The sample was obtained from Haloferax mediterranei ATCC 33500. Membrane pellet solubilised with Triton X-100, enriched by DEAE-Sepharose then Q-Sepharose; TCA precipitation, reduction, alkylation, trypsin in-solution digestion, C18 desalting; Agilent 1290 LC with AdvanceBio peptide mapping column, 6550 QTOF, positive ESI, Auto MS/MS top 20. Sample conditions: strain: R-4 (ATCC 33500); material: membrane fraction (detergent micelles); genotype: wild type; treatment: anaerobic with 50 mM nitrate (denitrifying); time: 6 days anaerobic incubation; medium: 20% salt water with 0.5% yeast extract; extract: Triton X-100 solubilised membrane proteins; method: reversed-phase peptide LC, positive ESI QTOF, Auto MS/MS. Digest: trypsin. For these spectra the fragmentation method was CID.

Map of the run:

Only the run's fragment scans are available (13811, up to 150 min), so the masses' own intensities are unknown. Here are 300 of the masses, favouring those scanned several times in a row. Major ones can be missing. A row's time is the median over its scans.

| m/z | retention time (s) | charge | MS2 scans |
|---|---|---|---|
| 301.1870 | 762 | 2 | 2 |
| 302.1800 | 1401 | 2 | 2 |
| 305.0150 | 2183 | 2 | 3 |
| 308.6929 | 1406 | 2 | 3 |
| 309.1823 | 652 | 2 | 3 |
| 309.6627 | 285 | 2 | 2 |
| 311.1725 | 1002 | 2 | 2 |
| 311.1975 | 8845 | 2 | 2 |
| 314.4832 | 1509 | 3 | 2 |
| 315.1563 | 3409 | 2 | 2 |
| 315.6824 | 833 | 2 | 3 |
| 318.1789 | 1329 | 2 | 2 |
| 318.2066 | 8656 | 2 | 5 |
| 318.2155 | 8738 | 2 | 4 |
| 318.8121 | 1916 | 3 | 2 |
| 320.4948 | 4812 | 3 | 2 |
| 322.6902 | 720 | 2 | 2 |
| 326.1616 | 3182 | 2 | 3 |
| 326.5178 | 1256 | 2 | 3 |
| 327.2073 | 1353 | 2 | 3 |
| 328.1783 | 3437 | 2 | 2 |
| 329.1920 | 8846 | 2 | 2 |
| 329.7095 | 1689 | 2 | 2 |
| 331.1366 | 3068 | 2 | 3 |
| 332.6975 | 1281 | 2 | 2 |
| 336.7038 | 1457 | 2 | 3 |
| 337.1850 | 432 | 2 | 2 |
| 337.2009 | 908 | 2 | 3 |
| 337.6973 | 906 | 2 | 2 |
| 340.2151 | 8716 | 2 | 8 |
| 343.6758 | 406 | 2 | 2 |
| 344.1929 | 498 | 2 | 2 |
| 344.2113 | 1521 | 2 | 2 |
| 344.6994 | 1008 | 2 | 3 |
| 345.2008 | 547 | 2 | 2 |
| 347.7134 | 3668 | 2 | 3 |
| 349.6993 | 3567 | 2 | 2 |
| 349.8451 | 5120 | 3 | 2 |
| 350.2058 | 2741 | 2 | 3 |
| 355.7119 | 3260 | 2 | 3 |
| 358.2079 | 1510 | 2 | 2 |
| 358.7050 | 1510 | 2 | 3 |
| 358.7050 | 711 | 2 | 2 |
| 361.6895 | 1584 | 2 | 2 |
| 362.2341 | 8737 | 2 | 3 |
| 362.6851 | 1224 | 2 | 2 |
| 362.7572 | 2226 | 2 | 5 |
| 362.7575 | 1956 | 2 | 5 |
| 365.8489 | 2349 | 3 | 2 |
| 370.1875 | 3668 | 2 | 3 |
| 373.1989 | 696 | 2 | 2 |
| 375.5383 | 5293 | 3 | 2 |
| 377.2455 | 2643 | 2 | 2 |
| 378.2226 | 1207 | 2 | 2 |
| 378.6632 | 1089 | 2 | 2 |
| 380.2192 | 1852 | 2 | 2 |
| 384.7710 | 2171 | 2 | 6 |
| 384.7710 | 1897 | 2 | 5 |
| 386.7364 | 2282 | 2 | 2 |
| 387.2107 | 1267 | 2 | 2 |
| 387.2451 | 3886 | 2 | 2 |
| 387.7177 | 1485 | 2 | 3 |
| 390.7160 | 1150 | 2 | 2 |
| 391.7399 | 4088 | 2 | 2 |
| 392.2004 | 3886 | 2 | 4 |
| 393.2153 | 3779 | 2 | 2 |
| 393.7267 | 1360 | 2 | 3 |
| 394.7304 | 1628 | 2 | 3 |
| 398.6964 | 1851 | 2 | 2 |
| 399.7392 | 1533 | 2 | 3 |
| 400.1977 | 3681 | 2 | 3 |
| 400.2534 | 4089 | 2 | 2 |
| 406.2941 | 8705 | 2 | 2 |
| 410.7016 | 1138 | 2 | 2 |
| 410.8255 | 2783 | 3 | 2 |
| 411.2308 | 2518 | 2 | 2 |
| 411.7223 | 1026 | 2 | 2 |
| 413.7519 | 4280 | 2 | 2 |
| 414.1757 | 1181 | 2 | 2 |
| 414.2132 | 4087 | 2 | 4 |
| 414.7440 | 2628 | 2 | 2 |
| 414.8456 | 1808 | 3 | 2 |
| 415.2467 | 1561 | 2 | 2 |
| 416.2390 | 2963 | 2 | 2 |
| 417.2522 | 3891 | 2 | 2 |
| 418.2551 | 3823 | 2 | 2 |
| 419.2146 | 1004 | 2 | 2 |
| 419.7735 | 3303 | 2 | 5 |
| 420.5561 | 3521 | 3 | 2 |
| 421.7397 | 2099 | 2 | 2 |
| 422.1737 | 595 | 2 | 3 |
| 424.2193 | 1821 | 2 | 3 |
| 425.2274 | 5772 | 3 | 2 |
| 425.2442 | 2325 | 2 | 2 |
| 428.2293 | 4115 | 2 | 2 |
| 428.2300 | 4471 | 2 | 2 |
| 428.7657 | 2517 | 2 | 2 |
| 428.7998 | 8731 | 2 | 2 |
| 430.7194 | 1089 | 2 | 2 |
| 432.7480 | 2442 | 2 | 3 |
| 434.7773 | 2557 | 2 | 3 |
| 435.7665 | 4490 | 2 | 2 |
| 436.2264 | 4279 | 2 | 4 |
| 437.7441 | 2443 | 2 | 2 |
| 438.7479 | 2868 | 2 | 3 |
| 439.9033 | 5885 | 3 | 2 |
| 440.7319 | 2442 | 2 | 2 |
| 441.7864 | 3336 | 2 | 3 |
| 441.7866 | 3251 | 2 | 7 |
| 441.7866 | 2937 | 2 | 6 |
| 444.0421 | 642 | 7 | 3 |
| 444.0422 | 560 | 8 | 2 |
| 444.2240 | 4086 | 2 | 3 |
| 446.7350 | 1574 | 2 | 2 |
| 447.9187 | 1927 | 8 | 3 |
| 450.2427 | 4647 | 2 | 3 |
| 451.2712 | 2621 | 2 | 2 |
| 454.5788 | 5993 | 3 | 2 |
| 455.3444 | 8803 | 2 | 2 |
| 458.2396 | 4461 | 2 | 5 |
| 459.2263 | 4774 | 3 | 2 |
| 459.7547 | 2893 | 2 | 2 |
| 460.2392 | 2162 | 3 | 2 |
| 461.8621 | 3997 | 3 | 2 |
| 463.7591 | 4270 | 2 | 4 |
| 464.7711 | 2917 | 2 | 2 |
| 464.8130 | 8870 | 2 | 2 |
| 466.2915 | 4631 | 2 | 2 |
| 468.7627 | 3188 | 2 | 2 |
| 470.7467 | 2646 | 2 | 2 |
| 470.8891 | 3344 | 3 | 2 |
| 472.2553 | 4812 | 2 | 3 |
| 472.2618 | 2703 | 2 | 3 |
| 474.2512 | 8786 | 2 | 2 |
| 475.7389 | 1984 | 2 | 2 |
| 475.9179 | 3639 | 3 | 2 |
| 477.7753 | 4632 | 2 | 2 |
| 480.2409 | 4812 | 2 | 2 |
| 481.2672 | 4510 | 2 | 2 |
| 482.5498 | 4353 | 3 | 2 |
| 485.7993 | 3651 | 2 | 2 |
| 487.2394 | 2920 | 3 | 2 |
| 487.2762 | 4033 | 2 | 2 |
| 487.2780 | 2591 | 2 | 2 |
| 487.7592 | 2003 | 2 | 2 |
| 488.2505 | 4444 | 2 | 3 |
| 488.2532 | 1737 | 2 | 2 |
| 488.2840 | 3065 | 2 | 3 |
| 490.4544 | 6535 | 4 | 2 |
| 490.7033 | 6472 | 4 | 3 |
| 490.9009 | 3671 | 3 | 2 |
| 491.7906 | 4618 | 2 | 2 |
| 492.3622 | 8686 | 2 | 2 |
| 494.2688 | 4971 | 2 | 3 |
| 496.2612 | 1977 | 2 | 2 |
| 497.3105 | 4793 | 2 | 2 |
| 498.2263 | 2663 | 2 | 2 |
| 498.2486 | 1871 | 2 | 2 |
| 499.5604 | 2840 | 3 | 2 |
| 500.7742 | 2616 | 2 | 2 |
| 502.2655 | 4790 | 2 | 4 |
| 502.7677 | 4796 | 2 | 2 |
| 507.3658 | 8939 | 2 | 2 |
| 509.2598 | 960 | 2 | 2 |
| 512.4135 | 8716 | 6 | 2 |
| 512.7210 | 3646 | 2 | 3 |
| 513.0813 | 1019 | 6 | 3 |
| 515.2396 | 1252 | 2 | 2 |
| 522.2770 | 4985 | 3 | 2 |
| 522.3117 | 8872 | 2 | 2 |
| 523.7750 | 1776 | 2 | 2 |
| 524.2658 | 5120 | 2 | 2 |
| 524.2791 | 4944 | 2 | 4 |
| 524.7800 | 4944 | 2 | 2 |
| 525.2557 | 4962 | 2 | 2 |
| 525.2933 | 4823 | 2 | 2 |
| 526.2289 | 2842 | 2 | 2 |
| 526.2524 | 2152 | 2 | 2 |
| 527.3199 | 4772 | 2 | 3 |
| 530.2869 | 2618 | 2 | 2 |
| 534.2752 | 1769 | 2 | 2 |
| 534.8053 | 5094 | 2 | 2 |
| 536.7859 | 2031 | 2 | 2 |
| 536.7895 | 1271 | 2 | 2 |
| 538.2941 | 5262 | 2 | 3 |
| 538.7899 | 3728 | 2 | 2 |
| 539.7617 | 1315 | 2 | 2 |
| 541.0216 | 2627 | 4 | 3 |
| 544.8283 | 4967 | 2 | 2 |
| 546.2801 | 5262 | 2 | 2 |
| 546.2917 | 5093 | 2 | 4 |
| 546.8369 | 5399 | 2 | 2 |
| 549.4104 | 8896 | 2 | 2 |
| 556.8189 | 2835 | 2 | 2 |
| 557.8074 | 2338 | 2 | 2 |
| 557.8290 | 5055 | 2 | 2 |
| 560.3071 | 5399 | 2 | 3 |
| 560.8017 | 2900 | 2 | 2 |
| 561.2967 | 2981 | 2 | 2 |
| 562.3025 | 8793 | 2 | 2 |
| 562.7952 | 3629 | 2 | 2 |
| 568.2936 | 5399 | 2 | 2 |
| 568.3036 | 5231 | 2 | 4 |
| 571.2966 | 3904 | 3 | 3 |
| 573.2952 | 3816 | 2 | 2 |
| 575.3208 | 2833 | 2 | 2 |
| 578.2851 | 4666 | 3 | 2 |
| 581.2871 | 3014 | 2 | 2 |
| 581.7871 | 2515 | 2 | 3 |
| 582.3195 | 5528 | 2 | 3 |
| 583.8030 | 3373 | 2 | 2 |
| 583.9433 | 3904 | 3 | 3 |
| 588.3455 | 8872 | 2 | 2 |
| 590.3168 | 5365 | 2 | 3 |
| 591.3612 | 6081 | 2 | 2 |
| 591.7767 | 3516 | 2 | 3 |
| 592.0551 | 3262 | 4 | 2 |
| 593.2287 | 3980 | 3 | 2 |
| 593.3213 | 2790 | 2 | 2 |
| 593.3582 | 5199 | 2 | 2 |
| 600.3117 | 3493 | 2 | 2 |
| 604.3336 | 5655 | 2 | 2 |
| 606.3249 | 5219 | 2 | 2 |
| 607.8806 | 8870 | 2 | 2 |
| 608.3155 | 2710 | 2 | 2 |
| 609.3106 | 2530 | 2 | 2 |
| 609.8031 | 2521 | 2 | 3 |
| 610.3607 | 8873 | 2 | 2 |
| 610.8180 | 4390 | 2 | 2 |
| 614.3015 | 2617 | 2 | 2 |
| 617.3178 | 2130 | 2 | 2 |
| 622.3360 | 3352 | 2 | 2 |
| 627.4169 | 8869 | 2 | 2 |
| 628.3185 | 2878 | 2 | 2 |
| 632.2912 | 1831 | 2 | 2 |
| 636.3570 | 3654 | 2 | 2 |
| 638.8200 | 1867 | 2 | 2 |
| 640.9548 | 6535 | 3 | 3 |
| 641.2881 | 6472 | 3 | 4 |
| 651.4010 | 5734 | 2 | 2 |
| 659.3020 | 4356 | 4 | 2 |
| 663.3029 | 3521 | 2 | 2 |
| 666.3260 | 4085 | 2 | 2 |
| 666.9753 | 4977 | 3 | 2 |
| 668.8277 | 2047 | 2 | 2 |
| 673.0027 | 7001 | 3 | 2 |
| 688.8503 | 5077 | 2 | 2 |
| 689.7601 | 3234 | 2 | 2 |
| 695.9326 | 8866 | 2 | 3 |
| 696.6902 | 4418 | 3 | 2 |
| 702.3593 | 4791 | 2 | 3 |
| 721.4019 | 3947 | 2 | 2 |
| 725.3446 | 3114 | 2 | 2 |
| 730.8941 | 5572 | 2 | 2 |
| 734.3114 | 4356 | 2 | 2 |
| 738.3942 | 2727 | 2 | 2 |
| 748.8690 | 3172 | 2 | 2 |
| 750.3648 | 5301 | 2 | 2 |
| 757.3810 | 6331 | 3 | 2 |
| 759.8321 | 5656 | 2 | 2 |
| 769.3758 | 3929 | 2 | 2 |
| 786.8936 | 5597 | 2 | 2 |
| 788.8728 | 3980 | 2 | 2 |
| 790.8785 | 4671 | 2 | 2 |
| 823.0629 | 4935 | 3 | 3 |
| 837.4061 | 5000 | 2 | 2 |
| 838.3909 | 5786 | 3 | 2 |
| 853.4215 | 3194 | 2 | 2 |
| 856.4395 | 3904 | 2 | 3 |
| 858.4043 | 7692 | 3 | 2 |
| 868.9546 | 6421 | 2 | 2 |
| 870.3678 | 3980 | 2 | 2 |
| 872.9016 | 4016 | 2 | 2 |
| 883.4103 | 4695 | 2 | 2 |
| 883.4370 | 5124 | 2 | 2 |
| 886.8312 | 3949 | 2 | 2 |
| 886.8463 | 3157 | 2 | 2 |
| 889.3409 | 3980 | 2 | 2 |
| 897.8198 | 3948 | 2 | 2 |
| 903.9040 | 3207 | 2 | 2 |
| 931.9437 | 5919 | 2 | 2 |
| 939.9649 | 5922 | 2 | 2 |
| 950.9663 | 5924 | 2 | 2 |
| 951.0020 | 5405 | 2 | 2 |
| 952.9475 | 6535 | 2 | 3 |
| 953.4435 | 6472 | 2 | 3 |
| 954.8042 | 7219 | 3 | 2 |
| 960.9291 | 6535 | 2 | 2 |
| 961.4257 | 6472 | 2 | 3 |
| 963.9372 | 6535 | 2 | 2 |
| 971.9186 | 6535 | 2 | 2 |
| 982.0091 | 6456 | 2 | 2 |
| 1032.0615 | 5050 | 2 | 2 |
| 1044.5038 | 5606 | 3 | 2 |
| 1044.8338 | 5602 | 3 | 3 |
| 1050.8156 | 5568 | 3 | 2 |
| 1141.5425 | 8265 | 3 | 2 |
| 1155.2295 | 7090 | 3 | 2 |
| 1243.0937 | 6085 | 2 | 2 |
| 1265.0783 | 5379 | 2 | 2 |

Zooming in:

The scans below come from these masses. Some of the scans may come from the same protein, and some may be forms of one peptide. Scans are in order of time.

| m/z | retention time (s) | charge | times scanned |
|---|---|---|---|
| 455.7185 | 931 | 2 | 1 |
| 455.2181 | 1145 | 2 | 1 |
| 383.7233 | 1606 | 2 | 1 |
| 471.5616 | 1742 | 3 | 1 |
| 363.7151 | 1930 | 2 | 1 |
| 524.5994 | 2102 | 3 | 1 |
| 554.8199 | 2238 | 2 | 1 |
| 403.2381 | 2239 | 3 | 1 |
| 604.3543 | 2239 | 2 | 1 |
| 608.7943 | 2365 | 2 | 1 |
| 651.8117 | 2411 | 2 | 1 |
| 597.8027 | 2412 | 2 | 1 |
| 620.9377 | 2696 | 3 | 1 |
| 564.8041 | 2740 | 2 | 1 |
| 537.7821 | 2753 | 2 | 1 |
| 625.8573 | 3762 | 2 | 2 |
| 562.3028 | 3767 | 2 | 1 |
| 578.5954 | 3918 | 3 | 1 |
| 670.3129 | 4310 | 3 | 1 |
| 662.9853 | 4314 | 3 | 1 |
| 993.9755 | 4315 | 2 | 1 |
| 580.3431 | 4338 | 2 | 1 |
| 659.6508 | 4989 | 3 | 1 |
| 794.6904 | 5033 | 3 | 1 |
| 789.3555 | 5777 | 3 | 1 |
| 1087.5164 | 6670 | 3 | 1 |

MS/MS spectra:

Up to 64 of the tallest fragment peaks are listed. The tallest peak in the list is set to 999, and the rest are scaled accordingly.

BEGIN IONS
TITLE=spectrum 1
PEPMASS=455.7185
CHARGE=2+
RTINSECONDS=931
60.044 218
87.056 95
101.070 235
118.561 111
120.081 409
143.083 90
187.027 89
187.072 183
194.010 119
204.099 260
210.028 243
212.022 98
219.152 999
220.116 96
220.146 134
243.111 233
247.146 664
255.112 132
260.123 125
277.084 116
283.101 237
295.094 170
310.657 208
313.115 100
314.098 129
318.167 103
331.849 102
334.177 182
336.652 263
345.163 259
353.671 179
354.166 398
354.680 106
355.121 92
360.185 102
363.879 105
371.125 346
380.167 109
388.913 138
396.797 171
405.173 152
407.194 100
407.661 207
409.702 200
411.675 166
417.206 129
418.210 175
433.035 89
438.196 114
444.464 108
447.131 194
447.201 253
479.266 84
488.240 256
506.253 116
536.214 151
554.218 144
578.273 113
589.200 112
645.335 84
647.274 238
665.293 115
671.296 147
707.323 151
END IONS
Annotation: 204.099 = y2 +QG, 405.173 = y4 +SN, 247.146 = b2 +FV, 334.177 = b3 +S, 506.253 = b5 +TA, 707.323 = b7 +SN, 187.072 = y2-NH3, 647.274 = y7-NH3, 417.206 = b4-H2O, 219.152 = a2, 447.201 = prec-NH3²⁺, 260.123 = int STA, 60.044 = S immonium, 87.056 = N immonium, 101.070 = Q immonium, 120.081 = F immonium
Assignment: FVSTASNQG
How sure: very likely, 90%
Source protein: Large ribosomal subunit protein uL3 (rplC, I3R7Q9)

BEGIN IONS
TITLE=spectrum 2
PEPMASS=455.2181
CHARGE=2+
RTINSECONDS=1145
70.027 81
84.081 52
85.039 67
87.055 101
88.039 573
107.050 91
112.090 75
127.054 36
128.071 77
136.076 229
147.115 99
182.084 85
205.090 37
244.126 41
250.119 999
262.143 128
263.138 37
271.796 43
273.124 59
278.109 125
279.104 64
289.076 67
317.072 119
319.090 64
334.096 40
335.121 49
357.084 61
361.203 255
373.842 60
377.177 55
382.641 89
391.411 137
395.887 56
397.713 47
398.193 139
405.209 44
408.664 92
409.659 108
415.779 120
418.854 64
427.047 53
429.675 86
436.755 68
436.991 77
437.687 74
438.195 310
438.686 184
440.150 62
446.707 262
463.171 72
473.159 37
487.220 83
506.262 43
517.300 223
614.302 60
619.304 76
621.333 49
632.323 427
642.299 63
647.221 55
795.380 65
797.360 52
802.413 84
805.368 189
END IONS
Annotation: 147.115 = y1 +K, 262.143 = y2 +D, 361.203 = y3 +V, 517.300 = y5 +GV, 632.323 = y6 +D, 795.380 = y7 +Y, 398.193 = y7²⁺, 278.109 = b2 +NY, 244.126 = y2-H2O, 614.302 = y6-H2O, 87.055 = a1, 250.119 = a2, 446.707 = prec-NH3²⁺, 84.081 = K-NH3 immonium, 88.039 = D immonium, 136.076 = Y immonium
Assignment: NYDGVVDK
How sure: near certain, 99%
Source protein: Halocyanin (petE, I3R6L5)

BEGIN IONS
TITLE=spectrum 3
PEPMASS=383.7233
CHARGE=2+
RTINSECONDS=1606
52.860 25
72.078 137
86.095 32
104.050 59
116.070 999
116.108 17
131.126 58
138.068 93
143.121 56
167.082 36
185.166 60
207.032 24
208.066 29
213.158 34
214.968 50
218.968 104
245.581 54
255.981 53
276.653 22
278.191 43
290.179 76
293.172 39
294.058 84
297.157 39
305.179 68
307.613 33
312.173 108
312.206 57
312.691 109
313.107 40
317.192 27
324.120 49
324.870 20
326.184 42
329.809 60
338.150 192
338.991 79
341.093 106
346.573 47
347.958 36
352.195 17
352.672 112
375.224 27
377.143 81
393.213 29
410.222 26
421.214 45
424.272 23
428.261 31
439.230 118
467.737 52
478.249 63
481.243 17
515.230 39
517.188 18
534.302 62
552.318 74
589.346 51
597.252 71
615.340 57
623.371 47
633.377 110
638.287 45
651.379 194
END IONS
Annotation: 116.070 = y1 +P, 213.158 = b2 +VI, 552.318 = b5 +THT, 651.379 = b6 +V, 534.302 = b5-H2O, 633.377 = b6-H2O, 317.192 = b6-H2O²⁺, 185.166 = a2, 439.230 = int THTV, 72.078 = V immonium, 86.095 = L/I immonium
Assignment: VITHTVP
How sure: likely, 80%
Alternative assignments: other [long shot, 20%]
Source protein: Large ribosomal subunit protein uL3 (rplC, I3R7Q9), if the peptide is right

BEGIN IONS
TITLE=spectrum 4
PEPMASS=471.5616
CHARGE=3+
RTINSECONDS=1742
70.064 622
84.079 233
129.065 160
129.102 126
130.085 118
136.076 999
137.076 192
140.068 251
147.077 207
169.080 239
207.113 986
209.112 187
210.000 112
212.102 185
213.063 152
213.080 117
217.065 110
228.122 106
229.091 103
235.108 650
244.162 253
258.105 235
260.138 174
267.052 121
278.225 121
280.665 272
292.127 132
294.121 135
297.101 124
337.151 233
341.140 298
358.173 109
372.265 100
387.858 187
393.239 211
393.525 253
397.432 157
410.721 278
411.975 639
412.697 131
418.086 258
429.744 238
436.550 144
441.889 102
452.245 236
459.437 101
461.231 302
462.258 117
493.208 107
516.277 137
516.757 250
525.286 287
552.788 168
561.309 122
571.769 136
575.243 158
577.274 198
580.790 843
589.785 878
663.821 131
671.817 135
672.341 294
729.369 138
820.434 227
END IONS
Annotation: 244.162 = y2 +PK, 372.265 = y3 +K, 280.665 = y5²⁺ +GM, 820.434 = y7 +PY, 410.721 = y7²⁺, 525.286 = y9²⁺ +QT, 235.108 = b2 +AY, 129.102 = y1-H2O, 130.085 = y1-NH3, 452.245 = y8-H2O²⁺, 516.277 = y9-H2O²⁺, 516.757 = y9-NH3²⁺, 580.790 = y10-H2O²⁺, 575.243 = b5-H2O, 207.113 = a2, 70.064 = P immonium, 136.076 = Y immonium
Assignment: AYEQTPYGMKPK
How sure: very likely, 90%
Source protein: Large ribosomal subunit protein uL3 (rplC, I3R7Q9)

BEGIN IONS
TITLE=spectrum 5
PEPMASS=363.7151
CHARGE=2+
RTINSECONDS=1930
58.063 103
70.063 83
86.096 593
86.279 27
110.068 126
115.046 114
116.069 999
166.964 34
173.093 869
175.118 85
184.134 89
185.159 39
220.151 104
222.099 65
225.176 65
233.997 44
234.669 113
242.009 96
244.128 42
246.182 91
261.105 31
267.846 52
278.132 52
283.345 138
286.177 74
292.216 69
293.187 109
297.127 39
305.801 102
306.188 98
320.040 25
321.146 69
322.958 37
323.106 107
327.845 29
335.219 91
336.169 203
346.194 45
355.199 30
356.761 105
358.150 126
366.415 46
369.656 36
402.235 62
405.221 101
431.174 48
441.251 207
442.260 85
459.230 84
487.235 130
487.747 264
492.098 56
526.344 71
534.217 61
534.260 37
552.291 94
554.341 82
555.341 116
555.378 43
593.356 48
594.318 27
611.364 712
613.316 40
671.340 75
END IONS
Annotation: 116.069 = y1 +P, 173.093 = y2 +G, 286.177 = y3 +L, 441.251 = b4, 554.341 = b5 +L, 611.364 = b6 +G, 306.188 = b6²⁺, 593.356 = b6-H2O, 526.344 = a5, 355.199 = prec-NH3²⁺, 70.063 = P immonium, 86.096 = L/I immonium
Assignment: RIGNLGP
How sure: toss-up, 50%
Alternative assignments: other [toss-up, 50%]
Source protein: Large ribosomal subunit protein uL3 (rplC, I3R7Q9), if the peptide is right

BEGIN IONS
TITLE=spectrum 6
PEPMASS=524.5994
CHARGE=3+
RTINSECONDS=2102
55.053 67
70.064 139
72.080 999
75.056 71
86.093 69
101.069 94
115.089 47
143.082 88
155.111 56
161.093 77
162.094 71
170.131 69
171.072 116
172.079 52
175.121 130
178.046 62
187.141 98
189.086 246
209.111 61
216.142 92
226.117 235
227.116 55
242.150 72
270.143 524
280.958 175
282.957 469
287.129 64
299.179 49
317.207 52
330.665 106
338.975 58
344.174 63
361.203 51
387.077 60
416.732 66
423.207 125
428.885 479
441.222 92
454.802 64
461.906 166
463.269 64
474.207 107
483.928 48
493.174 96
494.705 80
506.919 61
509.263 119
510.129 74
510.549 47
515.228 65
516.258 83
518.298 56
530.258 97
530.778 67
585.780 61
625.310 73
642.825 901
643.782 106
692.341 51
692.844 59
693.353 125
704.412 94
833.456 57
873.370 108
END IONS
Annotation: 175.121 = y1 +R, 330.665 = y5²⁺, 642.825 = y11²⁺, 428.885 = y11³⁺, 461.906 = y12³⁺ +V, 189.086 = b2 +ST, 423.207 = y3-NH3, 585.780 = y10-NH3²⁺, 270.143 = b3-H2O, 161.093 = a2, 70.064 = P immonium, 72.080 = V immonium
Assignment: STVPQLGQTGYHQR
How sure: very likely, 90%
Source protein: Large ribosomal subunit protein uL3 (rplC, I3R7Q9)

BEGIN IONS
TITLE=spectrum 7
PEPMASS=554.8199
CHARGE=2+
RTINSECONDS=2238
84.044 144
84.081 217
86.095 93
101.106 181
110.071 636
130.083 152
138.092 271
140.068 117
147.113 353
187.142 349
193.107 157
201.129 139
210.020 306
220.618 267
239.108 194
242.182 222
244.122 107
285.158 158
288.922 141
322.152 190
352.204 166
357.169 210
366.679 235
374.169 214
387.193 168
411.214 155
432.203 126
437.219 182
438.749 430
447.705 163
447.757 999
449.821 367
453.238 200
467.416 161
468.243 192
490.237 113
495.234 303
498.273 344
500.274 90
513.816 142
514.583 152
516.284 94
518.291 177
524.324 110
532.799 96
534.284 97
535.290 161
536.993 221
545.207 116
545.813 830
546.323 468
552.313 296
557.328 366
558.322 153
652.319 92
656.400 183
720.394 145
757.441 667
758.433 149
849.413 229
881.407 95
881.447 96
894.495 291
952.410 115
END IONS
Annotation: 147.113 = y1 +K, 557.328 = y5, 656.400 = y6 +V, 757.441 = y7 +T, 894.495 = y8 +H, 447.757 = y8²⁺, 498.273 = y9²⁺ +T, 352.204 = b3 +ITH, 453.238 = b4 +T, 552.313 = b5 +V, 720.394 = b7 +PA, 438.749 = y8-H2O²⁺, 187.142 = a2, 545.813 = prec-H2O²⁺, 84.044 = E-H2O immonium, 84.081 = K-NH3 immonium, 86.095 = L/I immonium, 101.106 = K immonium, 110.071 = H immonium
Assignment: ITHTVPAELK
How sure: near certain, 99%
Source protein: Large ribosomal subunit protein uL3 (rplC, I3R7Q9)

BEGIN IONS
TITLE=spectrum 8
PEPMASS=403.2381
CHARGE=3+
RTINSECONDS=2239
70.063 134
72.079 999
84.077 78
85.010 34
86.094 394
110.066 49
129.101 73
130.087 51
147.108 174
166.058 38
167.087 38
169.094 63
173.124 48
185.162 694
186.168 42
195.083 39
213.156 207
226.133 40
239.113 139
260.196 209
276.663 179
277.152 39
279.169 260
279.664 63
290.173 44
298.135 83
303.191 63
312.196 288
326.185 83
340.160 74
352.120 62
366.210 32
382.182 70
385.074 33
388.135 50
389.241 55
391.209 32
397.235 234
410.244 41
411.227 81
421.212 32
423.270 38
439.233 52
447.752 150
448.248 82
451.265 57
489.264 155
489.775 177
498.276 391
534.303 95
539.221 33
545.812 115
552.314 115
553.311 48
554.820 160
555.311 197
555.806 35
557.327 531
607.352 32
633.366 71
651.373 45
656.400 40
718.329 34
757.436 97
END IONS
Relative to scan 7, the neutral mass is about 99.07 Da heavier. Recurring here: that scan's y5, y6, y7, y8²⁺ and y9²⁺. Shifted by that mass: that scan's b3 to 451.265 (b4 here), b4 to 552.314 (b5 here), b5 to 651.373 (b6 here).
Annotation: 260.196 = y2 +LK, 389.241 = y3 +E, 557.327 = y5 +PA, 279.169 = y5²⁺, 656.400 = y6 +V, 757.436 = y7 +T, 447.752 = y8²⁺ +H, 498.276 = y9²⁺ +T, 554.820 = y10²⁺ +I, 213.156 = b2 +VI, 451.265 = b4 +TH, 226.133 = b4²⁺, 552.314 = b5 +T, 276.663 = b5²⁺, 651.373 = b6 +V, 410.244 = b8²⁺ +PA, 129.101 = y1-H2O, 130.087 = y1-NH3, 489.775 = y9-NH3²⁺, 545.812 = y10-H2O²⁺, 534.303 = b5-H2O, 633.366 = b6-H2O, 185.162 = a2, 423.270 = a4, 397.235 = prec-H2O³⁺, 239.113 = int TH, 340.160 = int THT, 70.063 = P immonium, 72.079 = V immonium, 86.094 = L/I immonium
Assignment: VITHTVPAELK
How sure: near certain, 99%
Source protein: Large ribosomal subunit protein uL3 (rplC, I3R7Q9)

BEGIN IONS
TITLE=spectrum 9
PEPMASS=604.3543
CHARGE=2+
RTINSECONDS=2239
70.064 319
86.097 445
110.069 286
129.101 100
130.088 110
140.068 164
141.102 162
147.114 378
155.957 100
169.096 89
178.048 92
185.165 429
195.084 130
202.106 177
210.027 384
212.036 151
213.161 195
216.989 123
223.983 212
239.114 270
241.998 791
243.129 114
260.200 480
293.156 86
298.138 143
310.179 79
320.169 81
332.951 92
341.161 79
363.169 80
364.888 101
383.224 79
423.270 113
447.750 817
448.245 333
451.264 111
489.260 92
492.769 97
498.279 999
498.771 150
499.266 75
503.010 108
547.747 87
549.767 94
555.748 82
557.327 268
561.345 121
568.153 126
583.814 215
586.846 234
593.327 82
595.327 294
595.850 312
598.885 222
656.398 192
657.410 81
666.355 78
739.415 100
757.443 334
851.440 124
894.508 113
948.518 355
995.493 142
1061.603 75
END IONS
Same neutral mass as scan 8, in a different charge state and at about the same time. Recurring here: scan 8's b2, b4, y2, y5, y6, y7, y8²⁺ and y9²⁺.
Annotation: 147.114 = y1 +K, 260.200 = y2 +L, 557.327 = y5 +PAE, 656.398 = y6 +V, 757.443 = y7 +T, 894.508 = y8 +H, 447.750 = y8²⁺, 498.279 = y9²⁺ +T, 213.161 = b2 +VI, 451.264 = b4 +TH, 948.518 = b9, 1061.603 = b10 +L, 129.101 = y1-H2O, 130.088 = y1-NH3, 185.165 = a2, 423.270 = a4, 595.850 = prec-NH3²⁺, 141.102 = int PA-CO, 169.096 = int PA, 239.114 = int TH, 298.138 = int PAE, 70.064 = P immonium, 86.097 = L/I immonium, 110.069 = H immonium
Assignment: VITHTVPAELK
How sure: near certain, 99%
Source protein: Large ribosomal subunit protein uL3 (rplC, I3R7Q9)

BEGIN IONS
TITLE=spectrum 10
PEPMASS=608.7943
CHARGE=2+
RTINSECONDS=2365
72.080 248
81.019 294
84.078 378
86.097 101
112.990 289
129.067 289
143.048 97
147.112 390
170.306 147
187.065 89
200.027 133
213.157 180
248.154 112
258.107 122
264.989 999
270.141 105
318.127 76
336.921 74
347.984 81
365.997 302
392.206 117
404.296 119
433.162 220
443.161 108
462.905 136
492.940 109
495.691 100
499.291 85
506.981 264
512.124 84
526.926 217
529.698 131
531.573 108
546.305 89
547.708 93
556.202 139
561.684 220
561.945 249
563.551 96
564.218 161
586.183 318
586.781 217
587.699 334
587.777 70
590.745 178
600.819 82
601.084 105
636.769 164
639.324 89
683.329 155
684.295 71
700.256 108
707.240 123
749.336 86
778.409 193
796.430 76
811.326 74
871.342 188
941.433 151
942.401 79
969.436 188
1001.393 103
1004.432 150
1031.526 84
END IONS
Annotation: 147.112 = y1 +K, 683.329 = y7, 796.430 = y8 +L, 129.067 = b2 +AG, 258.107 = b3 +E, 969.436 = b10, 778.409 = y8-H2O, 941.433 = a10, 72.080 = V immonium, 86.097 = L/I immonium
Assignment: AGEYLDAAGVTK, carrying a sodium ion in place of a proton (+21.982 Da) at an undetermined site
How sure: very likely, 90%
Source protein: Large ribosomal subunit protein uL3 (rplC, I3R7Q9)

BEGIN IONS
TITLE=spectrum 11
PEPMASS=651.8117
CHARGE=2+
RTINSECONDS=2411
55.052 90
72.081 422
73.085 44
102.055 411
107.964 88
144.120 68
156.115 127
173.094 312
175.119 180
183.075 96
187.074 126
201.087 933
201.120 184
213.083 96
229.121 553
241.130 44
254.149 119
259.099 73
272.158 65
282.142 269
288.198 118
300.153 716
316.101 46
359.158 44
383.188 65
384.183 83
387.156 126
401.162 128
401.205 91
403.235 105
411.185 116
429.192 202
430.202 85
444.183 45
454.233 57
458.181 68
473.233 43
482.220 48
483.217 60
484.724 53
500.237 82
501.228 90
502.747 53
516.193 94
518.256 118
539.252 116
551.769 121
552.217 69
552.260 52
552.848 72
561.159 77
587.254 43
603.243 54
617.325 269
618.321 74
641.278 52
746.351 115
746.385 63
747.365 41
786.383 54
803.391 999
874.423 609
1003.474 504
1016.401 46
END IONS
Annotation: 175.119 = y1 +R, 288.198 = y2 +L, 403.235 = y3 +D, 518.256 = y4 +D, 617.325 = y5 +V, 803.391 = y7 +GE, 874.423 = y8 +A, 1003.474 = y9 +E, 551.769 = y10²⁺ +V, 201.087 = b2 +EA, 300.153 = b3 +V, 429.192 = b4 +E, 500.237 = b5 +A, 501.228 = y4-NH3, 183.075 = b2-H2O, 282.142 = b3-H2O, 411.185 = b4-H2O, 482.220 = b5-H2O, 539.252 = b6-H2O, 102.055 = a1, 173.094 = a2, 272.158 = a3, 401.205 = a4, 72.081 = V immonium, 73.085 = V immonium+i
Assignment: EAVEAGEVDDLR
How sure: near certain, 99%
Source protein: Large ribosomal subunit protein uL3 (rplC, I3R7Q9)

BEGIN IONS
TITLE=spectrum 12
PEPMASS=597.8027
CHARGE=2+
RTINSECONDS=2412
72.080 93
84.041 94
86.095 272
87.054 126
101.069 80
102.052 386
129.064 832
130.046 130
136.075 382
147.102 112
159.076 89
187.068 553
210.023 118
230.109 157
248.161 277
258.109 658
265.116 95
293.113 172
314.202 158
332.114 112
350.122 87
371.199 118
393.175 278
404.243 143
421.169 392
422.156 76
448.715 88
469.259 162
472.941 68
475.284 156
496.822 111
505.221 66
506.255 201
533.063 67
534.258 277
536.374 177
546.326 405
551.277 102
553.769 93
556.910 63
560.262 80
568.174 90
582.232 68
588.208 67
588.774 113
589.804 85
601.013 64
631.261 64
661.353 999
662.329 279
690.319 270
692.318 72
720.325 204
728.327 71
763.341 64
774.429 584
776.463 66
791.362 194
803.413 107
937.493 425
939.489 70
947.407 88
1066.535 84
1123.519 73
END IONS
Against scan 10, this peptide measures about 21.98 Da lighter. The peaks in common include scan 10's b2 and b3. Shifted by that mass: that scan's y7 to 661.353, y8 to 774.429.
Annotation: 248.161 = y2 +TK, 404.243 = y4 +GV, 475.284 = y5 +A, 546.326 = y6 +A, 661.353 = y7 +D, 774.429 = y8 +L, 937.493 = y9 +Y, 469.259 = y9²⁺, 1066.535 = y10 +E, 129.064 = b2 +AG, 258.109 = b3 +E, 421.169 = b4 +Y, 534.258 = b5 +L, 720.325 = b7 +DA, 791.362 = b8 +A, 553.769 = y11-NH3²⁺, 631.261 = b6-H2O, 393.175 = a4, 293.113 = int EY, 72.080 = V immonium, 86.095 = L/I immonium, 136.075 = Y immonium
Assignment: AGEYLDAAGVTK
How sure: near certain, 99%
Source protein: Large ribosomal subunit protein uL3 (rplC, I3R7Q9)

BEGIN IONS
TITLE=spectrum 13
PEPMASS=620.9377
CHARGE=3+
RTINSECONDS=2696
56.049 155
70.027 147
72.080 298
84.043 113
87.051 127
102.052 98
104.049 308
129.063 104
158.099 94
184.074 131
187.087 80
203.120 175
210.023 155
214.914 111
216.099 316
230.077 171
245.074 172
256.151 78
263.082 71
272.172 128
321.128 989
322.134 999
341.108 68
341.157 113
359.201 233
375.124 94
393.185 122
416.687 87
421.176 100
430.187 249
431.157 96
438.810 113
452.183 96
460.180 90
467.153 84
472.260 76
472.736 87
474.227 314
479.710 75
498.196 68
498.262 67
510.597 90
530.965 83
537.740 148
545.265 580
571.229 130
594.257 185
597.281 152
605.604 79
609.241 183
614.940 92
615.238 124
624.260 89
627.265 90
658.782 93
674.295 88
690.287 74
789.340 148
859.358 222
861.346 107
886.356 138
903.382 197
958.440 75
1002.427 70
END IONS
Annotation: 272.172 = y2 +PR, 359.201 = y3 +S, 474.227 = y4 +D, 545.265 = y5 +A, 789.340 = y7 +DE, 903.382 = y8 +N, 129.063 = b2 +AG, 597.281 = b6, 859.358 = b8 +MM, 430.187 = b8²⁺, 958.440 = b9 +V, 479.710 = b9²⁺, 594.257 = b11²⁺ +ND, 658.782 = b12²⁺ +E, 886.356 = y8-NH3, 624.260 = y11-NH3²⁺, 421.176 = b8-H2O²⁺, 614.940 = prec-H2O³⁺, 72.080 = V immonium, 84.043 = E-H2O immonium
Assignment: AGMTHVMMVNDEADSPR
How sure: near certain, 99%
Source protein: Large ribosomal subunit protein uL3 (rplC, I3R7Q9)

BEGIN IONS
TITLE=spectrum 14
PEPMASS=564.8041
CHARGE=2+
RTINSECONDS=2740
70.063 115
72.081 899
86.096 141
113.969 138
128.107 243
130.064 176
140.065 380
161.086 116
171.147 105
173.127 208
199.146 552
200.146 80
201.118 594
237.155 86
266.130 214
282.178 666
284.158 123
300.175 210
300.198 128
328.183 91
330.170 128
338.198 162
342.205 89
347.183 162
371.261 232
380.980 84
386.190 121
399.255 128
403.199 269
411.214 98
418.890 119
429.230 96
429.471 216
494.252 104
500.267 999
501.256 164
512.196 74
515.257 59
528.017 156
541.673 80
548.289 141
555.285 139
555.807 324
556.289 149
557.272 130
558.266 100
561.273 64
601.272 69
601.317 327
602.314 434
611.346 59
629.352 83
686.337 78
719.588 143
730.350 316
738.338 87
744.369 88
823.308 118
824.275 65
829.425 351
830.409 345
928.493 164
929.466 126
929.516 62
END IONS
Annotation: 500.267 = y4, 601.317 = y5 +T, 730.350 = y6 +E, 829.425 = y7 +V, 928.493 = y8 +V, 300.198 = b3 +VTV, 399.255 = b4 +V, 629.352 = b6 +ET, 386.190 = y3-NH3, 282.178 = b3-H2O, 611.346 = b6-H2O, 173.127 = a2, 555.807 = prec-H2O²⁺, 556.289 = prec-NH3²⁺, 70.063 = P immonium, 72.081 = V immonium
Assignment: VTVVETPPMR
How sure: near certain, 98%
Source protein: Large ribosomal subunit protein uL3 (rplC, I3R7Q9)

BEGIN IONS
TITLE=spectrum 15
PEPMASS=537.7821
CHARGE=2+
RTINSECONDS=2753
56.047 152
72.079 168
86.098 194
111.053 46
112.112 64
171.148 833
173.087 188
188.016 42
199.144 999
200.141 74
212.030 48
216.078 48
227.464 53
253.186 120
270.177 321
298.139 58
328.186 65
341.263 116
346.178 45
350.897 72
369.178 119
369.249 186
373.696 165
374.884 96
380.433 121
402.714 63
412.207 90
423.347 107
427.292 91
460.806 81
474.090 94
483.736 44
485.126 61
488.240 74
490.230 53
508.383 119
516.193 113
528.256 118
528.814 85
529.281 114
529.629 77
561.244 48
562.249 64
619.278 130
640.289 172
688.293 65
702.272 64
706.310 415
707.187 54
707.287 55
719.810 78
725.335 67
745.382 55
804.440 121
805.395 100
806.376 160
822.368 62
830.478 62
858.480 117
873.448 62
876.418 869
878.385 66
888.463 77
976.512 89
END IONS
Annotation: 490.230 = y3 +WER, 619.278 = y4 +E, 706.310 = y5 +S, 805.395 = y6 +V, 876.418 = y7 +A, 488.240 = y8²⁺ +V, 199.144 = b2 +VV, 270.177 = b3 +A, 369.249 = b4 +V, 688.293 = y5-H2O, 171.148 = a2, 72.079 = V immonium
Assignment: VVAVSEWER
How sure: near certain, 99%
Source protein: Glycosyl transferase (rfaG, I3R4X8)

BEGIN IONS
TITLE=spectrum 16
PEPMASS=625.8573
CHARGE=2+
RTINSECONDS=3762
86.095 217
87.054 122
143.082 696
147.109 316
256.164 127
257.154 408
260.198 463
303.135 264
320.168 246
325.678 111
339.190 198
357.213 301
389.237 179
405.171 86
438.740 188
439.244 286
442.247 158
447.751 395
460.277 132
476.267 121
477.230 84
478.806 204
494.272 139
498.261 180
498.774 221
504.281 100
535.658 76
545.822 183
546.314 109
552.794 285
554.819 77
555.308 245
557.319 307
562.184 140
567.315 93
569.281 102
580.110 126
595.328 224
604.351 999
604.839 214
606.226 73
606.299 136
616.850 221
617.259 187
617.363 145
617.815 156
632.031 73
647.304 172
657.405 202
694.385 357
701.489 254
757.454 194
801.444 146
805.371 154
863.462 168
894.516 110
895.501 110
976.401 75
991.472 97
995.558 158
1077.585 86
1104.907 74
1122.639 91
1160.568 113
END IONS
Against scan 9, the neutral mass is about 43.01 Da heavier. Recurring here: that scan's y2, y5, y7, y8 and y8²⁺. Shifted by that mass: scan 9's b2 to 256.164, b4 to 494.272.
Annotation: 260.198 = y2 +LK, 389.237 = y3 +E, 460.277 = y4 +A, 557.319 = y5 +P, 757.454 = y7 +TV, 894.516 = y8 +H, 447.751 = y8²⁺, 995.558 = y9 +T, 554.819 = y10²⁺ +I, 143.082 = b1 +[Carbamyl]-V, 256.164 = b2 +I, 357.213 = b3 +T, 494.272 = b4 +H, 595.328 = b5 +T, 694.385 = b6 +V, 439.244 = y8-NH3²⁺, 545.822 = y10-H2O²⁺, 546.314 = y10-NH3²⁺, 476.267 = b4-H2O, 616.850 = prec-H2O²⁺, 86.095 = L/I immonium
Assignment: [Carbamyl]-VITHTVPAELK
How sure: very likely, 90%
Source protein: Large ribosomal subunit protein uL3 (rplC, I3R7Q9)

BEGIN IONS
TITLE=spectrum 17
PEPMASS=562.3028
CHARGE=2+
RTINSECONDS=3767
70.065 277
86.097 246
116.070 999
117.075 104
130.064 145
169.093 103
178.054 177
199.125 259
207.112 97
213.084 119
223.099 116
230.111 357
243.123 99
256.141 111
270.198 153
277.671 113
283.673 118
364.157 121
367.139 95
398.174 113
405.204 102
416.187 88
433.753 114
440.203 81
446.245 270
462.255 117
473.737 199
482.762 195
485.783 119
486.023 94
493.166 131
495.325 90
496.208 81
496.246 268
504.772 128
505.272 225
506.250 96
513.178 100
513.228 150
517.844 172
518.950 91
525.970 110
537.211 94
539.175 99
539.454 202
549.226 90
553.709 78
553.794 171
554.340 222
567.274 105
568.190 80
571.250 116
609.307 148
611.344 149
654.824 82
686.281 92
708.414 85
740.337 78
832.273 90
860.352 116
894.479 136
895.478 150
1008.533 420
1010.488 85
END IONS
Annotation: 116.070 = y1 +P, 230.111 = y2 +N, 416.187 = y3 +W, 270.198 = b2 +RI, 554.340 = b5 +GNL, 277.671 = b5²⁺, 708.414 = b7 +GP, 894.479 = b8 +W, 1008.533 = b9 +N, 504.772 = b9²⁺, 213.084 = y2-NH3, 553.794 = prec-NH3²⁺, 70.065 = P immonium, 86.097 = L/I immonium, 117.075 = y1+i, 895.478 = b8+i
Assignment: RIGNLGPWNP
How sure: very likely, 95%
Source protein: Large ribosomal subunit protein uL3 (rplC, I3R7Q9)

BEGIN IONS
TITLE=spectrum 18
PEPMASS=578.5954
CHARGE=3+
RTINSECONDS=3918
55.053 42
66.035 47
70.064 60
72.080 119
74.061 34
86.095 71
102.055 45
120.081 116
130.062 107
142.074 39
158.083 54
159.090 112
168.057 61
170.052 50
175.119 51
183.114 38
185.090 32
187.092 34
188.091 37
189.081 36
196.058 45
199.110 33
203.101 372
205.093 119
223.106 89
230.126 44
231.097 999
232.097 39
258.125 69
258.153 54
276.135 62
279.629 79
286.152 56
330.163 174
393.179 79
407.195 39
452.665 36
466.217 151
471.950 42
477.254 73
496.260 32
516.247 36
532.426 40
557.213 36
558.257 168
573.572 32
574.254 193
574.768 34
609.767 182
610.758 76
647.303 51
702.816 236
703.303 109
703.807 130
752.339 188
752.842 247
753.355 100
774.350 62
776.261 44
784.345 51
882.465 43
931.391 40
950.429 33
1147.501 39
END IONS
Annotation: 175.119 = y1 +R, 647.303 = y5, 784.345 = y6 +H, 466.217 = y7²⁺ +F, 1147.501 = y9 +SE, 574.254 = y9²⁺, 609.767 = y10²⁺ +A, 702.816 = y11²⁺ +W, 752.339 = y12²⁺ +V, 231.097 = b2 +TE, 330.163 = b3 +V, 516.247 = b4 +W, 950.429 = b8, 258.125 = y4-NH3²⁺, 74.061 = a1, 203.101 = a2, 72.080 = V immonium, 86.095 = L/I immonium, 102.055 = E immonium, 120.081 = F immonium, 159.090 = W immonium, 752.842 = y12²⁺+i
Assignment: TEVWASEFHDELDR
How sure: near certain, 99%
Source protein: Large ribosomal subunit protein uL3 (rplC, I3R7Q9)

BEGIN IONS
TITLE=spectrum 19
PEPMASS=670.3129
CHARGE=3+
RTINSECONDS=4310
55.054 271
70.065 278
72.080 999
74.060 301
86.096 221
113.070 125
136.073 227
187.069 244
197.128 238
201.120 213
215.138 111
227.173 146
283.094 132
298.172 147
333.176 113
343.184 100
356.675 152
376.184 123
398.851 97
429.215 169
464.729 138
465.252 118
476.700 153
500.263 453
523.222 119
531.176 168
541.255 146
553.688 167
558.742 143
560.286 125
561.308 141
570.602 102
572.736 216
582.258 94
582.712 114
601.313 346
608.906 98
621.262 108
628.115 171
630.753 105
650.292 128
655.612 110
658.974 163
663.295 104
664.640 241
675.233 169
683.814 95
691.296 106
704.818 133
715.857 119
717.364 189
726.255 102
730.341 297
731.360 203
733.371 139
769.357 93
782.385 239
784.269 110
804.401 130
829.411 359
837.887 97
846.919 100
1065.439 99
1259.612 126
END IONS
Annotation: 500.263 = y4, 601.313 = y5 +T, 730.341 = y6 +E, 829.411 = y7 +V, 187.069 = b2 +EG, 784.269 = b7, 356.675 = y6-H2O²⁺, 837.887 = y15-NH3²⁺, 664.640 = prec-NH3³⁺, 298.172 = int PVT, 70.065 = P immonium, 72.080 = V immonium, 74.060 = T immonium
Assignment: EGMEESVPVTVVETPPMR plus a sodium ion in place of a proton (+21.982 Da), site not determined
How sure: toss-up, 40%
Alternative assignments: other [toss-up, 60%]
Source protein: Large ribosomal subunit protein uL3 (rplC, I3R7Q9), if the peptide is right

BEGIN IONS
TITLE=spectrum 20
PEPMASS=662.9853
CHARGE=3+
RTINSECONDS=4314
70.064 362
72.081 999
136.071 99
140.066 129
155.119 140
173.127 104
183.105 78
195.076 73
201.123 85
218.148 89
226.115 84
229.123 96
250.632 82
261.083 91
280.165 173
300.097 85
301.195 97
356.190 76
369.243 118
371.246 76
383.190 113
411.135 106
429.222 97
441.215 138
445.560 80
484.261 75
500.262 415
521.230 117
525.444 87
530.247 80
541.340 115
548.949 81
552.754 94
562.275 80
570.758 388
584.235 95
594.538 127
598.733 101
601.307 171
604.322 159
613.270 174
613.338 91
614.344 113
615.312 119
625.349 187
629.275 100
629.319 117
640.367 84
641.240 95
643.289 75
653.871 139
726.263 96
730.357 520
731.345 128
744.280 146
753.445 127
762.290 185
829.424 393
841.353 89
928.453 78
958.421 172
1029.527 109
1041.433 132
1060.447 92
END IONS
Relative to scan 14, this peptide measures about 858.34 Da heavier. Recurring here: scan 14's y4, y5, y6 and y7.
Annotation: 500.262 = y4, 250.632 = y4²⁺, 601.307 = y5 +T, 730.357 = y6 +E, 829.424 = y7 +V, 1029.527 = y9 +TV, 613.338 = y11²⁺ +PV, 762.290 = b7, 958.421 = b9 +PV, 604.322 = y11-H2O²⁺, 653.871 = y12-H2O²⁺, 300.097 = b3-H2O, 744.280 = b7-H2O, 841.353 = b8-H2O, 1041.433 = b10-H2O, 173.127 = int VT-CO, 201.123 = int VT, 625.349 = int PVTVVE, 70.064 = P immonium, 72.081 = V immonium
Assignment: EGMEESVPVTVVETPPMR
How sure: very likely, 90%
Source protein: Large ribosomal subunit protein uL3 (rplC, I3R7Q9)

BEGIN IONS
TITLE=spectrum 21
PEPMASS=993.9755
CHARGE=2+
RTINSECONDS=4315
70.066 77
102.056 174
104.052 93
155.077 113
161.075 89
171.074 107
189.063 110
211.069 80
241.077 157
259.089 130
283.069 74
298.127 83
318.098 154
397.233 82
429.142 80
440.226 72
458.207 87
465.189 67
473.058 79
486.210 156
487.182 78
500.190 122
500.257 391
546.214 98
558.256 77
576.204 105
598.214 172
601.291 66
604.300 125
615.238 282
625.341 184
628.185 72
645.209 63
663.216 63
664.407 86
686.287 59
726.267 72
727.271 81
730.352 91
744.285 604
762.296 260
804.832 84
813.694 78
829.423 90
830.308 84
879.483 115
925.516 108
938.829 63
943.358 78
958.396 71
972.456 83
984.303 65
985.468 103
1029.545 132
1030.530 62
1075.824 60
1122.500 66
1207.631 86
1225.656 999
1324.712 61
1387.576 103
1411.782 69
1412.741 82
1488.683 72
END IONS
Same neutral mass as scan 20, at another charge and at about the same time. The peaks in common include that scan's b7, y4, y6, y7 and y9.
Annotation: 500.257 = y4, 730.352 = y6 +ET, 829.423 = y7 +V, 1029.545 = y9 +TV, 1225.656 = y11 +PV, 1324.712 = y12 +V, 1411.782 = y13 +S, 576.204 = b5, 663.216 = b6 +S, 762.296 = b7 +V, 1207.631 = y11-H2O, 429.142 = b4-H2O, 645.209 = b6-H2O, 744.285 = b7-H2O, 102.056 = a1, 985.468 = prec-NH3²⁺, 70.066 = P immonium, 104.052 = M immonium
Assignment: EGMEESVPVTVVETPPMR
How sure: very likely, 90%
Source protein: Large ribosomal subunit protein uL3 (rplC, I3R7Q9)

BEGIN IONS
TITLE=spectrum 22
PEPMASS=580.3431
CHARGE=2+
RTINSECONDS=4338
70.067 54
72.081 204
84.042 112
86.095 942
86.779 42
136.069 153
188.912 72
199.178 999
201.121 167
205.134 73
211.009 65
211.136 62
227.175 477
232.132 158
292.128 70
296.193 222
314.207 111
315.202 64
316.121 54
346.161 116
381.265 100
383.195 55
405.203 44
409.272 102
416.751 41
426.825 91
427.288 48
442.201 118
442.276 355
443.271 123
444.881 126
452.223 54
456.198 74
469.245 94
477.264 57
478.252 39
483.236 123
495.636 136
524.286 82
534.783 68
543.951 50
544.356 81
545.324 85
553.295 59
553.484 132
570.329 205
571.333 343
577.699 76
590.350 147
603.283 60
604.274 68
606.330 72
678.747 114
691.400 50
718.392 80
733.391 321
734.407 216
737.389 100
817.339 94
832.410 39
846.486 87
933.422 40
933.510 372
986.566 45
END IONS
Annotation: 442.276 = y4, 570.329 = y5 +Q, 733.391 = y6 +Y, 846.486 = y7 +L, 933.510 = y8 +S, 227.175 = b2 +LL, 314.207 = b3 +S, 427.288 = b4 +L, 590.350 = b5 +Y, 553.295 = y5-NH3, 296.193 = b3-H2O, 409.272 = b4-H2O, 199.178 = a2, 571.333 = prec-H2O²⁺, 201.121 = int LS, 292.128 = int YQ, 477.264 = int LSLY, 70.067 = P immonium, 86.095 = L/I immonium
Assignment: LLSLYQPLGR
How sure: near certain, 99%
Source protein: Glycosyl transferase (rfaG, I3R4X8)

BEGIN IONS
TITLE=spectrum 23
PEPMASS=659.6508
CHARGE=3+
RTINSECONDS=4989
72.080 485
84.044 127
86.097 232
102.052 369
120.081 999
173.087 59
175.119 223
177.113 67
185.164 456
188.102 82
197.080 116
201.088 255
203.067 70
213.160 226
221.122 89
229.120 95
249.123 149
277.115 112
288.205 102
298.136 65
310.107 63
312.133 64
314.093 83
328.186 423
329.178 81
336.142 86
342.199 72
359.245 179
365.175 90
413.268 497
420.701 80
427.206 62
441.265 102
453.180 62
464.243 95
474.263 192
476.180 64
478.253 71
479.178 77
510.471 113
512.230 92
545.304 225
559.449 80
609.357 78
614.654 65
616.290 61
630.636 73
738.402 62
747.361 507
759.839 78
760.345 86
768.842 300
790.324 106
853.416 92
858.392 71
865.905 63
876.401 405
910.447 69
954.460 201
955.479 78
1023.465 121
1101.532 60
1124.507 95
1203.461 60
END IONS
Annotation: 175.119 = y1 +R, 288.205 = y2 +L, 359.245 = y3 +A, 474.263 = y4 +D, 545.304 = y5 +A, 747.361 = y7 +SD, 876.401 = y8 +E, 1023.465 = y9 +F, 1124.507 = y10 +T, 768.842 = y14²⁺, 213.160 = b2 +VL, 328.186 = b3 +D, 441.265 = b4 +L, 609.357 = b6 +PA, 738.402 = b7 +E, 853.416 = b8 +D, 954.460 = b9 +T, 1101.532 = b10 +F, 229.120 = y4-NH3²⁺, 365.175 = y7-H2O²⁺, 858.392 = y8-H2O, 759.839 = y14-H2O²⁺, 760.345 = y14-NH3²⁺, 185.164 = a2, 201.088 = int AE, 203.067 = int SD, 249.123 = int TF, 277.115 = int FE, 298.136 = int PAE, 342.199 = int LDL, 479.178 = int FESD, 72.080 = V immonium, 84.044 = E-H2O immonium, 86.097 = L/I immonium, 120.081 = F immonium
Assignment: VLDLPAEDTFESDADALR
How sure: near certain, 99%
Source protein: Large ribosomal subunit protein uL3 (rplC, I3R7Q9)

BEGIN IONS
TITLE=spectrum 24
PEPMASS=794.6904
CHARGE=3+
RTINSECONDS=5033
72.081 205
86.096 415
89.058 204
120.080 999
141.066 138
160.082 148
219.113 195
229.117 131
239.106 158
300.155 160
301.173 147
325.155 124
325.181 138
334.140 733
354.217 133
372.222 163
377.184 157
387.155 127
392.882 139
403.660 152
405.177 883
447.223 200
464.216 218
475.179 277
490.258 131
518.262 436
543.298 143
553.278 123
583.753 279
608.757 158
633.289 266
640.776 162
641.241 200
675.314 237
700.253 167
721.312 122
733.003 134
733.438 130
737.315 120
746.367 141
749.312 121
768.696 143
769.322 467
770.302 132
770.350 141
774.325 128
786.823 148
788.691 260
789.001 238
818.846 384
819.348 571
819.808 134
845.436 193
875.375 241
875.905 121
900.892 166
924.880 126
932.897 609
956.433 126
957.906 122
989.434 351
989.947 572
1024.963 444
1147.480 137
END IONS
Annotation: 770.350 = y6, 769.322 = y13²⁺, 818.846 = y14²⁺ +V, 875.375 = y15²⁺ +L, 932.897 = y16²⁺ +D, 989.434 = y17²⁺ +L, 1024.963 = y18²⁺ +A, 334.140 = b3 +ADF, 405.177 = b4 +A, 518.262 = b5 +L, 633.289 = b6 +D, 746.367 = b7 +L, 845.436 = b8 +V, 1147.480 = y9-H2O, 737.315 = y13-CH4SO²⁺, 377.184 = a4, 788.691 = prec-H2O³⁺, 789.001 = prec-NH3³⁺, 219.113 = int FA, 229.117 = int LD, 300.155 = int ALD, 447.223 = int DFAL, 72.081 = V immonium, 86.096 = L/I immonium, 120.080 = F immonium, 819.348 = y14²⁺+i
Assignment: ADFALDLVEEGGEHEM[Oxidation]SDVFR
How sure: very likely, 90%
Source protein: Large ribosomal subunit protein uL3 (rplC, I3R7Q9)

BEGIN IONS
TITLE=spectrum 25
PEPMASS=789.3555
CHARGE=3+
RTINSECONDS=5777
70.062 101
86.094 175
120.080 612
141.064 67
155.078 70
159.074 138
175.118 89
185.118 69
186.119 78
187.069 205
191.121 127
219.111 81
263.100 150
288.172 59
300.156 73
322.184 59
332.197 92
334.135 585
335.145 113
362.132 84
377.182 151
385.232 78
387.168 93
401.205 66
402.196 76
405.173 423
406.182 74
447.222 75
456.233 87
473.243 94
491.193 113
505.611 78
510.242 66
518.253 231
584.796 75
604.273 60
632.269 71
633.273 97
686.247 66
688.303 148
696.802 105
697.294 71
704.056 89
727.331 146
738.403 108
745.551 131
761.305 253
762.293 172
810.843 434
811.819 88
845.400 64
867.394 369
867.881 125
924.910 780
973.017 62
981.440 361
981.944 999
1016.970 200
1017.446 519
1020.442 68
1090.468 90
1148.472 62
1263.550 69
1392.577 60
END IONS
Compared with scan 24, this peptide measures about 16.00 Da lighter. Shared peaks include that scan's b3, b4 and b5. Moved by the same mass, divided by the ion's charge: that scan's y13²⁺ to 761.305, y14²⁺ to 810.843, y16²⁺ to 924.910, y17²⁺ to 981.440, y18²⁺ to 1016.970.
Annotation: 175.118 = y1 +R, 322.184 = y2 +F, 1020.442 = y8, 1263.550 = y11 +GGE, 632.269 = y11²⁺, 1392.577 = y12 +E, 696.802 = y12²⁺, 761.305 = y13²⁺ +E, 810.843 = y14²⁺ +V, 867.394 = y15²⁺ +L, 924.910 = y16²⁺ +D, 981.440 = y17²⁺ +L, 1016.970 = y18²⁺ +A, 727.331 = y19³⁺ +F, 187.069 = b2 +AD, 334.135 = b3 +F, 405.173 = b4 +A, 518.253 = b5 +L, 633.273 = b6 +D, 387.168 = b4-H2O, 159.074 = a2, 219.111 = int FA, 263.100 = int DF, 447.222 = int DFAL, 86.094 = L/I immonium, 120.080 = F immonium
Assignment: ADFALDLVEEGGEHEMSDVFR
How sure: near certain, 99%
Source protein: Large ribosomal subunit protein uL3 (rplC, I3R7Q9)

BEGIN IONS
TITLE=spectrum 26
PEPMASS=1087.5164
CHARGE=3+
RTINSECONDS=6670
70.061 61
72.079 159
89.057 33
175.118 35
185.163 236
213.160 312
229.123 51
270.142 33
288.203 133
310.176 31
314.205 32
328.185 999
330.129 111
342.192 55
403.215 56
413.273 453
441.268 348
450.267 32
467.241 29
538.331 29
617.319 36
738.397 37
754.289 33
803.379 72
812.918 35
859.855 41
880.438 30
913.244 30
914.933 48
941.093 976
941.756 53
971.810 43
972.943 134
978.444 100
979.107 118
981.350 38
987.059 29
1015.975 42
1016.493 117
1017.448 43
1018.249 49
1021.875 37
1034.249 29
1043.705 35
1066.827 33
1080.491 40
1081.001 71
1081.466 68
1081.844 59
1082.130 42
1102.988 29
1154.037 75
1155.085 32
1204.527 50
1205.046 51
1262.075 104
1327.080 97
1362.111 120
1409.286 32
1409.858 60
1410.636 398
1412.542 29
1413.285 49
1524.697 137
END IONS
Relative to scan 23, this peptide measures about 1283.60 Da heavier. Shared peaks include scan 23's b2, b3, b4, b7, y1 and y2. Shifted by that mass, divided by the ion's charge: that scan's y14²⁺ to 1410.636 (y26²⁺ here).
Annotation: 175.118 = y1 +R, 288.203 = y2 +L, 617.319 = y5 +VDD, 803.379 = y7 +GE, 914.933 = y17²⁺, 1015.975 = y19²⁺ +SD, 1080.491 = y20²⁺ +E, 1154.037 = y21²⁺ +F, 1262.075 = y23²⁺ +DT, 1362.111 = y25²⁺ +AE, 1410.636 = y26²⁺ +P, 1524.697 = y28²⁺ +DL, 213.160 = b2 +VL, 328.185 = b3 +D, 441.268 = b4 +L, 538.331 = b5 +P, 738.397 = b7 +AE, 812.918 = y15-H2O²⁺, 310.176 = b3-H2O, 185.163 = a2, 413.273 = a4, 1081.844 = prec-NH3³⁺, 330.129 = int VDD, 72.079 = V immonium, 1081.001 = y20²⁺+i
Assignment: VLDLPAEDTFESDADALREAVEAGEVDDLR
How sure: very likely, 90%
Source protein: Large ribosomal subunit protein uL3 (rplC, I3R7Q9)

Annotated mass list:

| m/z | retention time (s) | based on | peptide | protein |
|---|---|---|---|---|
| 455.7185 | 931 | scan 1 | FVSTASNQG | rplC |
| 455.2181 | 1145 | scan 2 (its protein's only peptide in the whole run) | NYDGVVDK | petE (rests on one peptide) |
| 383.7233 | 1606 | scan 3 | VITHTVP (uncertain) | rplC, if the peptide is right |
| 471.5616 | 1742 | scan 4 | AYEQTPYGMKPK | rplC |
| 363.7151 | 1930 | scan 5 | RIGNLGP (only a guess) | rplC, if the peptide is right |
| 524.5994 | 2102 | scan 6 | STVPQLGQTGYHQR | rplC |
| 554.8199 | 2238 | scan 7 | ITHTVPAELK | rplC |
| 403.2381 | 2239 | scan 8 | VITHTVPAELK | rplC |
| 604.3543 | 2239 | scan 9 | VITHTVPAELK | rplC |
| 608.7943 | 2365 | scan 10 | AGEYLDAAGVTK and a sodium ion in place of a proton (+21.982 Da), position not fixed by the fragments | rplC |
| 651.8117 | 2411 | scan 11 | EAVEAGEVDDLR | rplC |
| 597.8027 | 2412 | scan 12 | AGEYLDAAGVTK | rplC |
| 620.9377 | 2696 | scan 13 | AGMTHVMMVNDEADSPR | rplC |
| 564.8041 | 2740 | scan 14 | VTVVETPPMR | rplC |
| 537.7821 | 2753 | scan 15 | VVAVSEWER | rfaG |
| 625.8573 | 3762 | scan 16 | [Carbamyl]-VITHTVPAELK | rplC |
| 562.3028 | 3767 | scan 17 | RIGNLGPWNP | rplC |
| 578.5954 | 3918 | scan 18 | TEVWASEFHDELDR | rplC |
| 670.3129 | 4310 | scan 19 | EGMEESVPVTVVETPPMR and a sodium ion in place of a proton (+21.982 Da), position not fixed by the fragments (only a guess) | rplC, if the peptide is right |
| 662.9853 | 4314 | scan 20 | EGMEESVPVTVVETPPMR | rplC |
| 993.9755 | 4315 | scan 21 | EGMEESVPVTVVETPPMR | rplC |
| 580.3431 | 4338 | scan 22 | LLSLYQPLGR | rfaG |
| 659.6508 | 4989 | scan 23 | VLDLPAEDTFESDADALR | rplC |
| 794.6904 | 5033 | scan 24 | ADFALDLVEEGGEHEM[Oxidation]SDVFR | rplC |
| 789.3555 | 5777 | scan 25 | ADFALDLVEEGGEHEMSDVFR | rplC |
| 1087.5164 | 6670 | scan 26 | VLDLPAEDTFESDADALREAVEAGEVDDLR | rplC |

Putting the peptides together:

- Scans 1, 4, 6, 7, 8, 9, 10, 11, 12, 13, 14, 16, 17, 18, 20, 21, 23, 24, 25 and 26: 15 peptides of Large ribosomal subunit protein uL3 (rplC, I3R7Q9). These scans cover residues 47-81, 87-153, 176-208, 236-245, 250-263 and 330-338 of its 338 residues. Scans 3, 5 and 19 may belong here too.
- Scans 15 and 22: 2 peptides of Glycosyl transferase (rfaG, I3R4X8). These scans cover residues 127-136 and 145-153 of its 346 residues.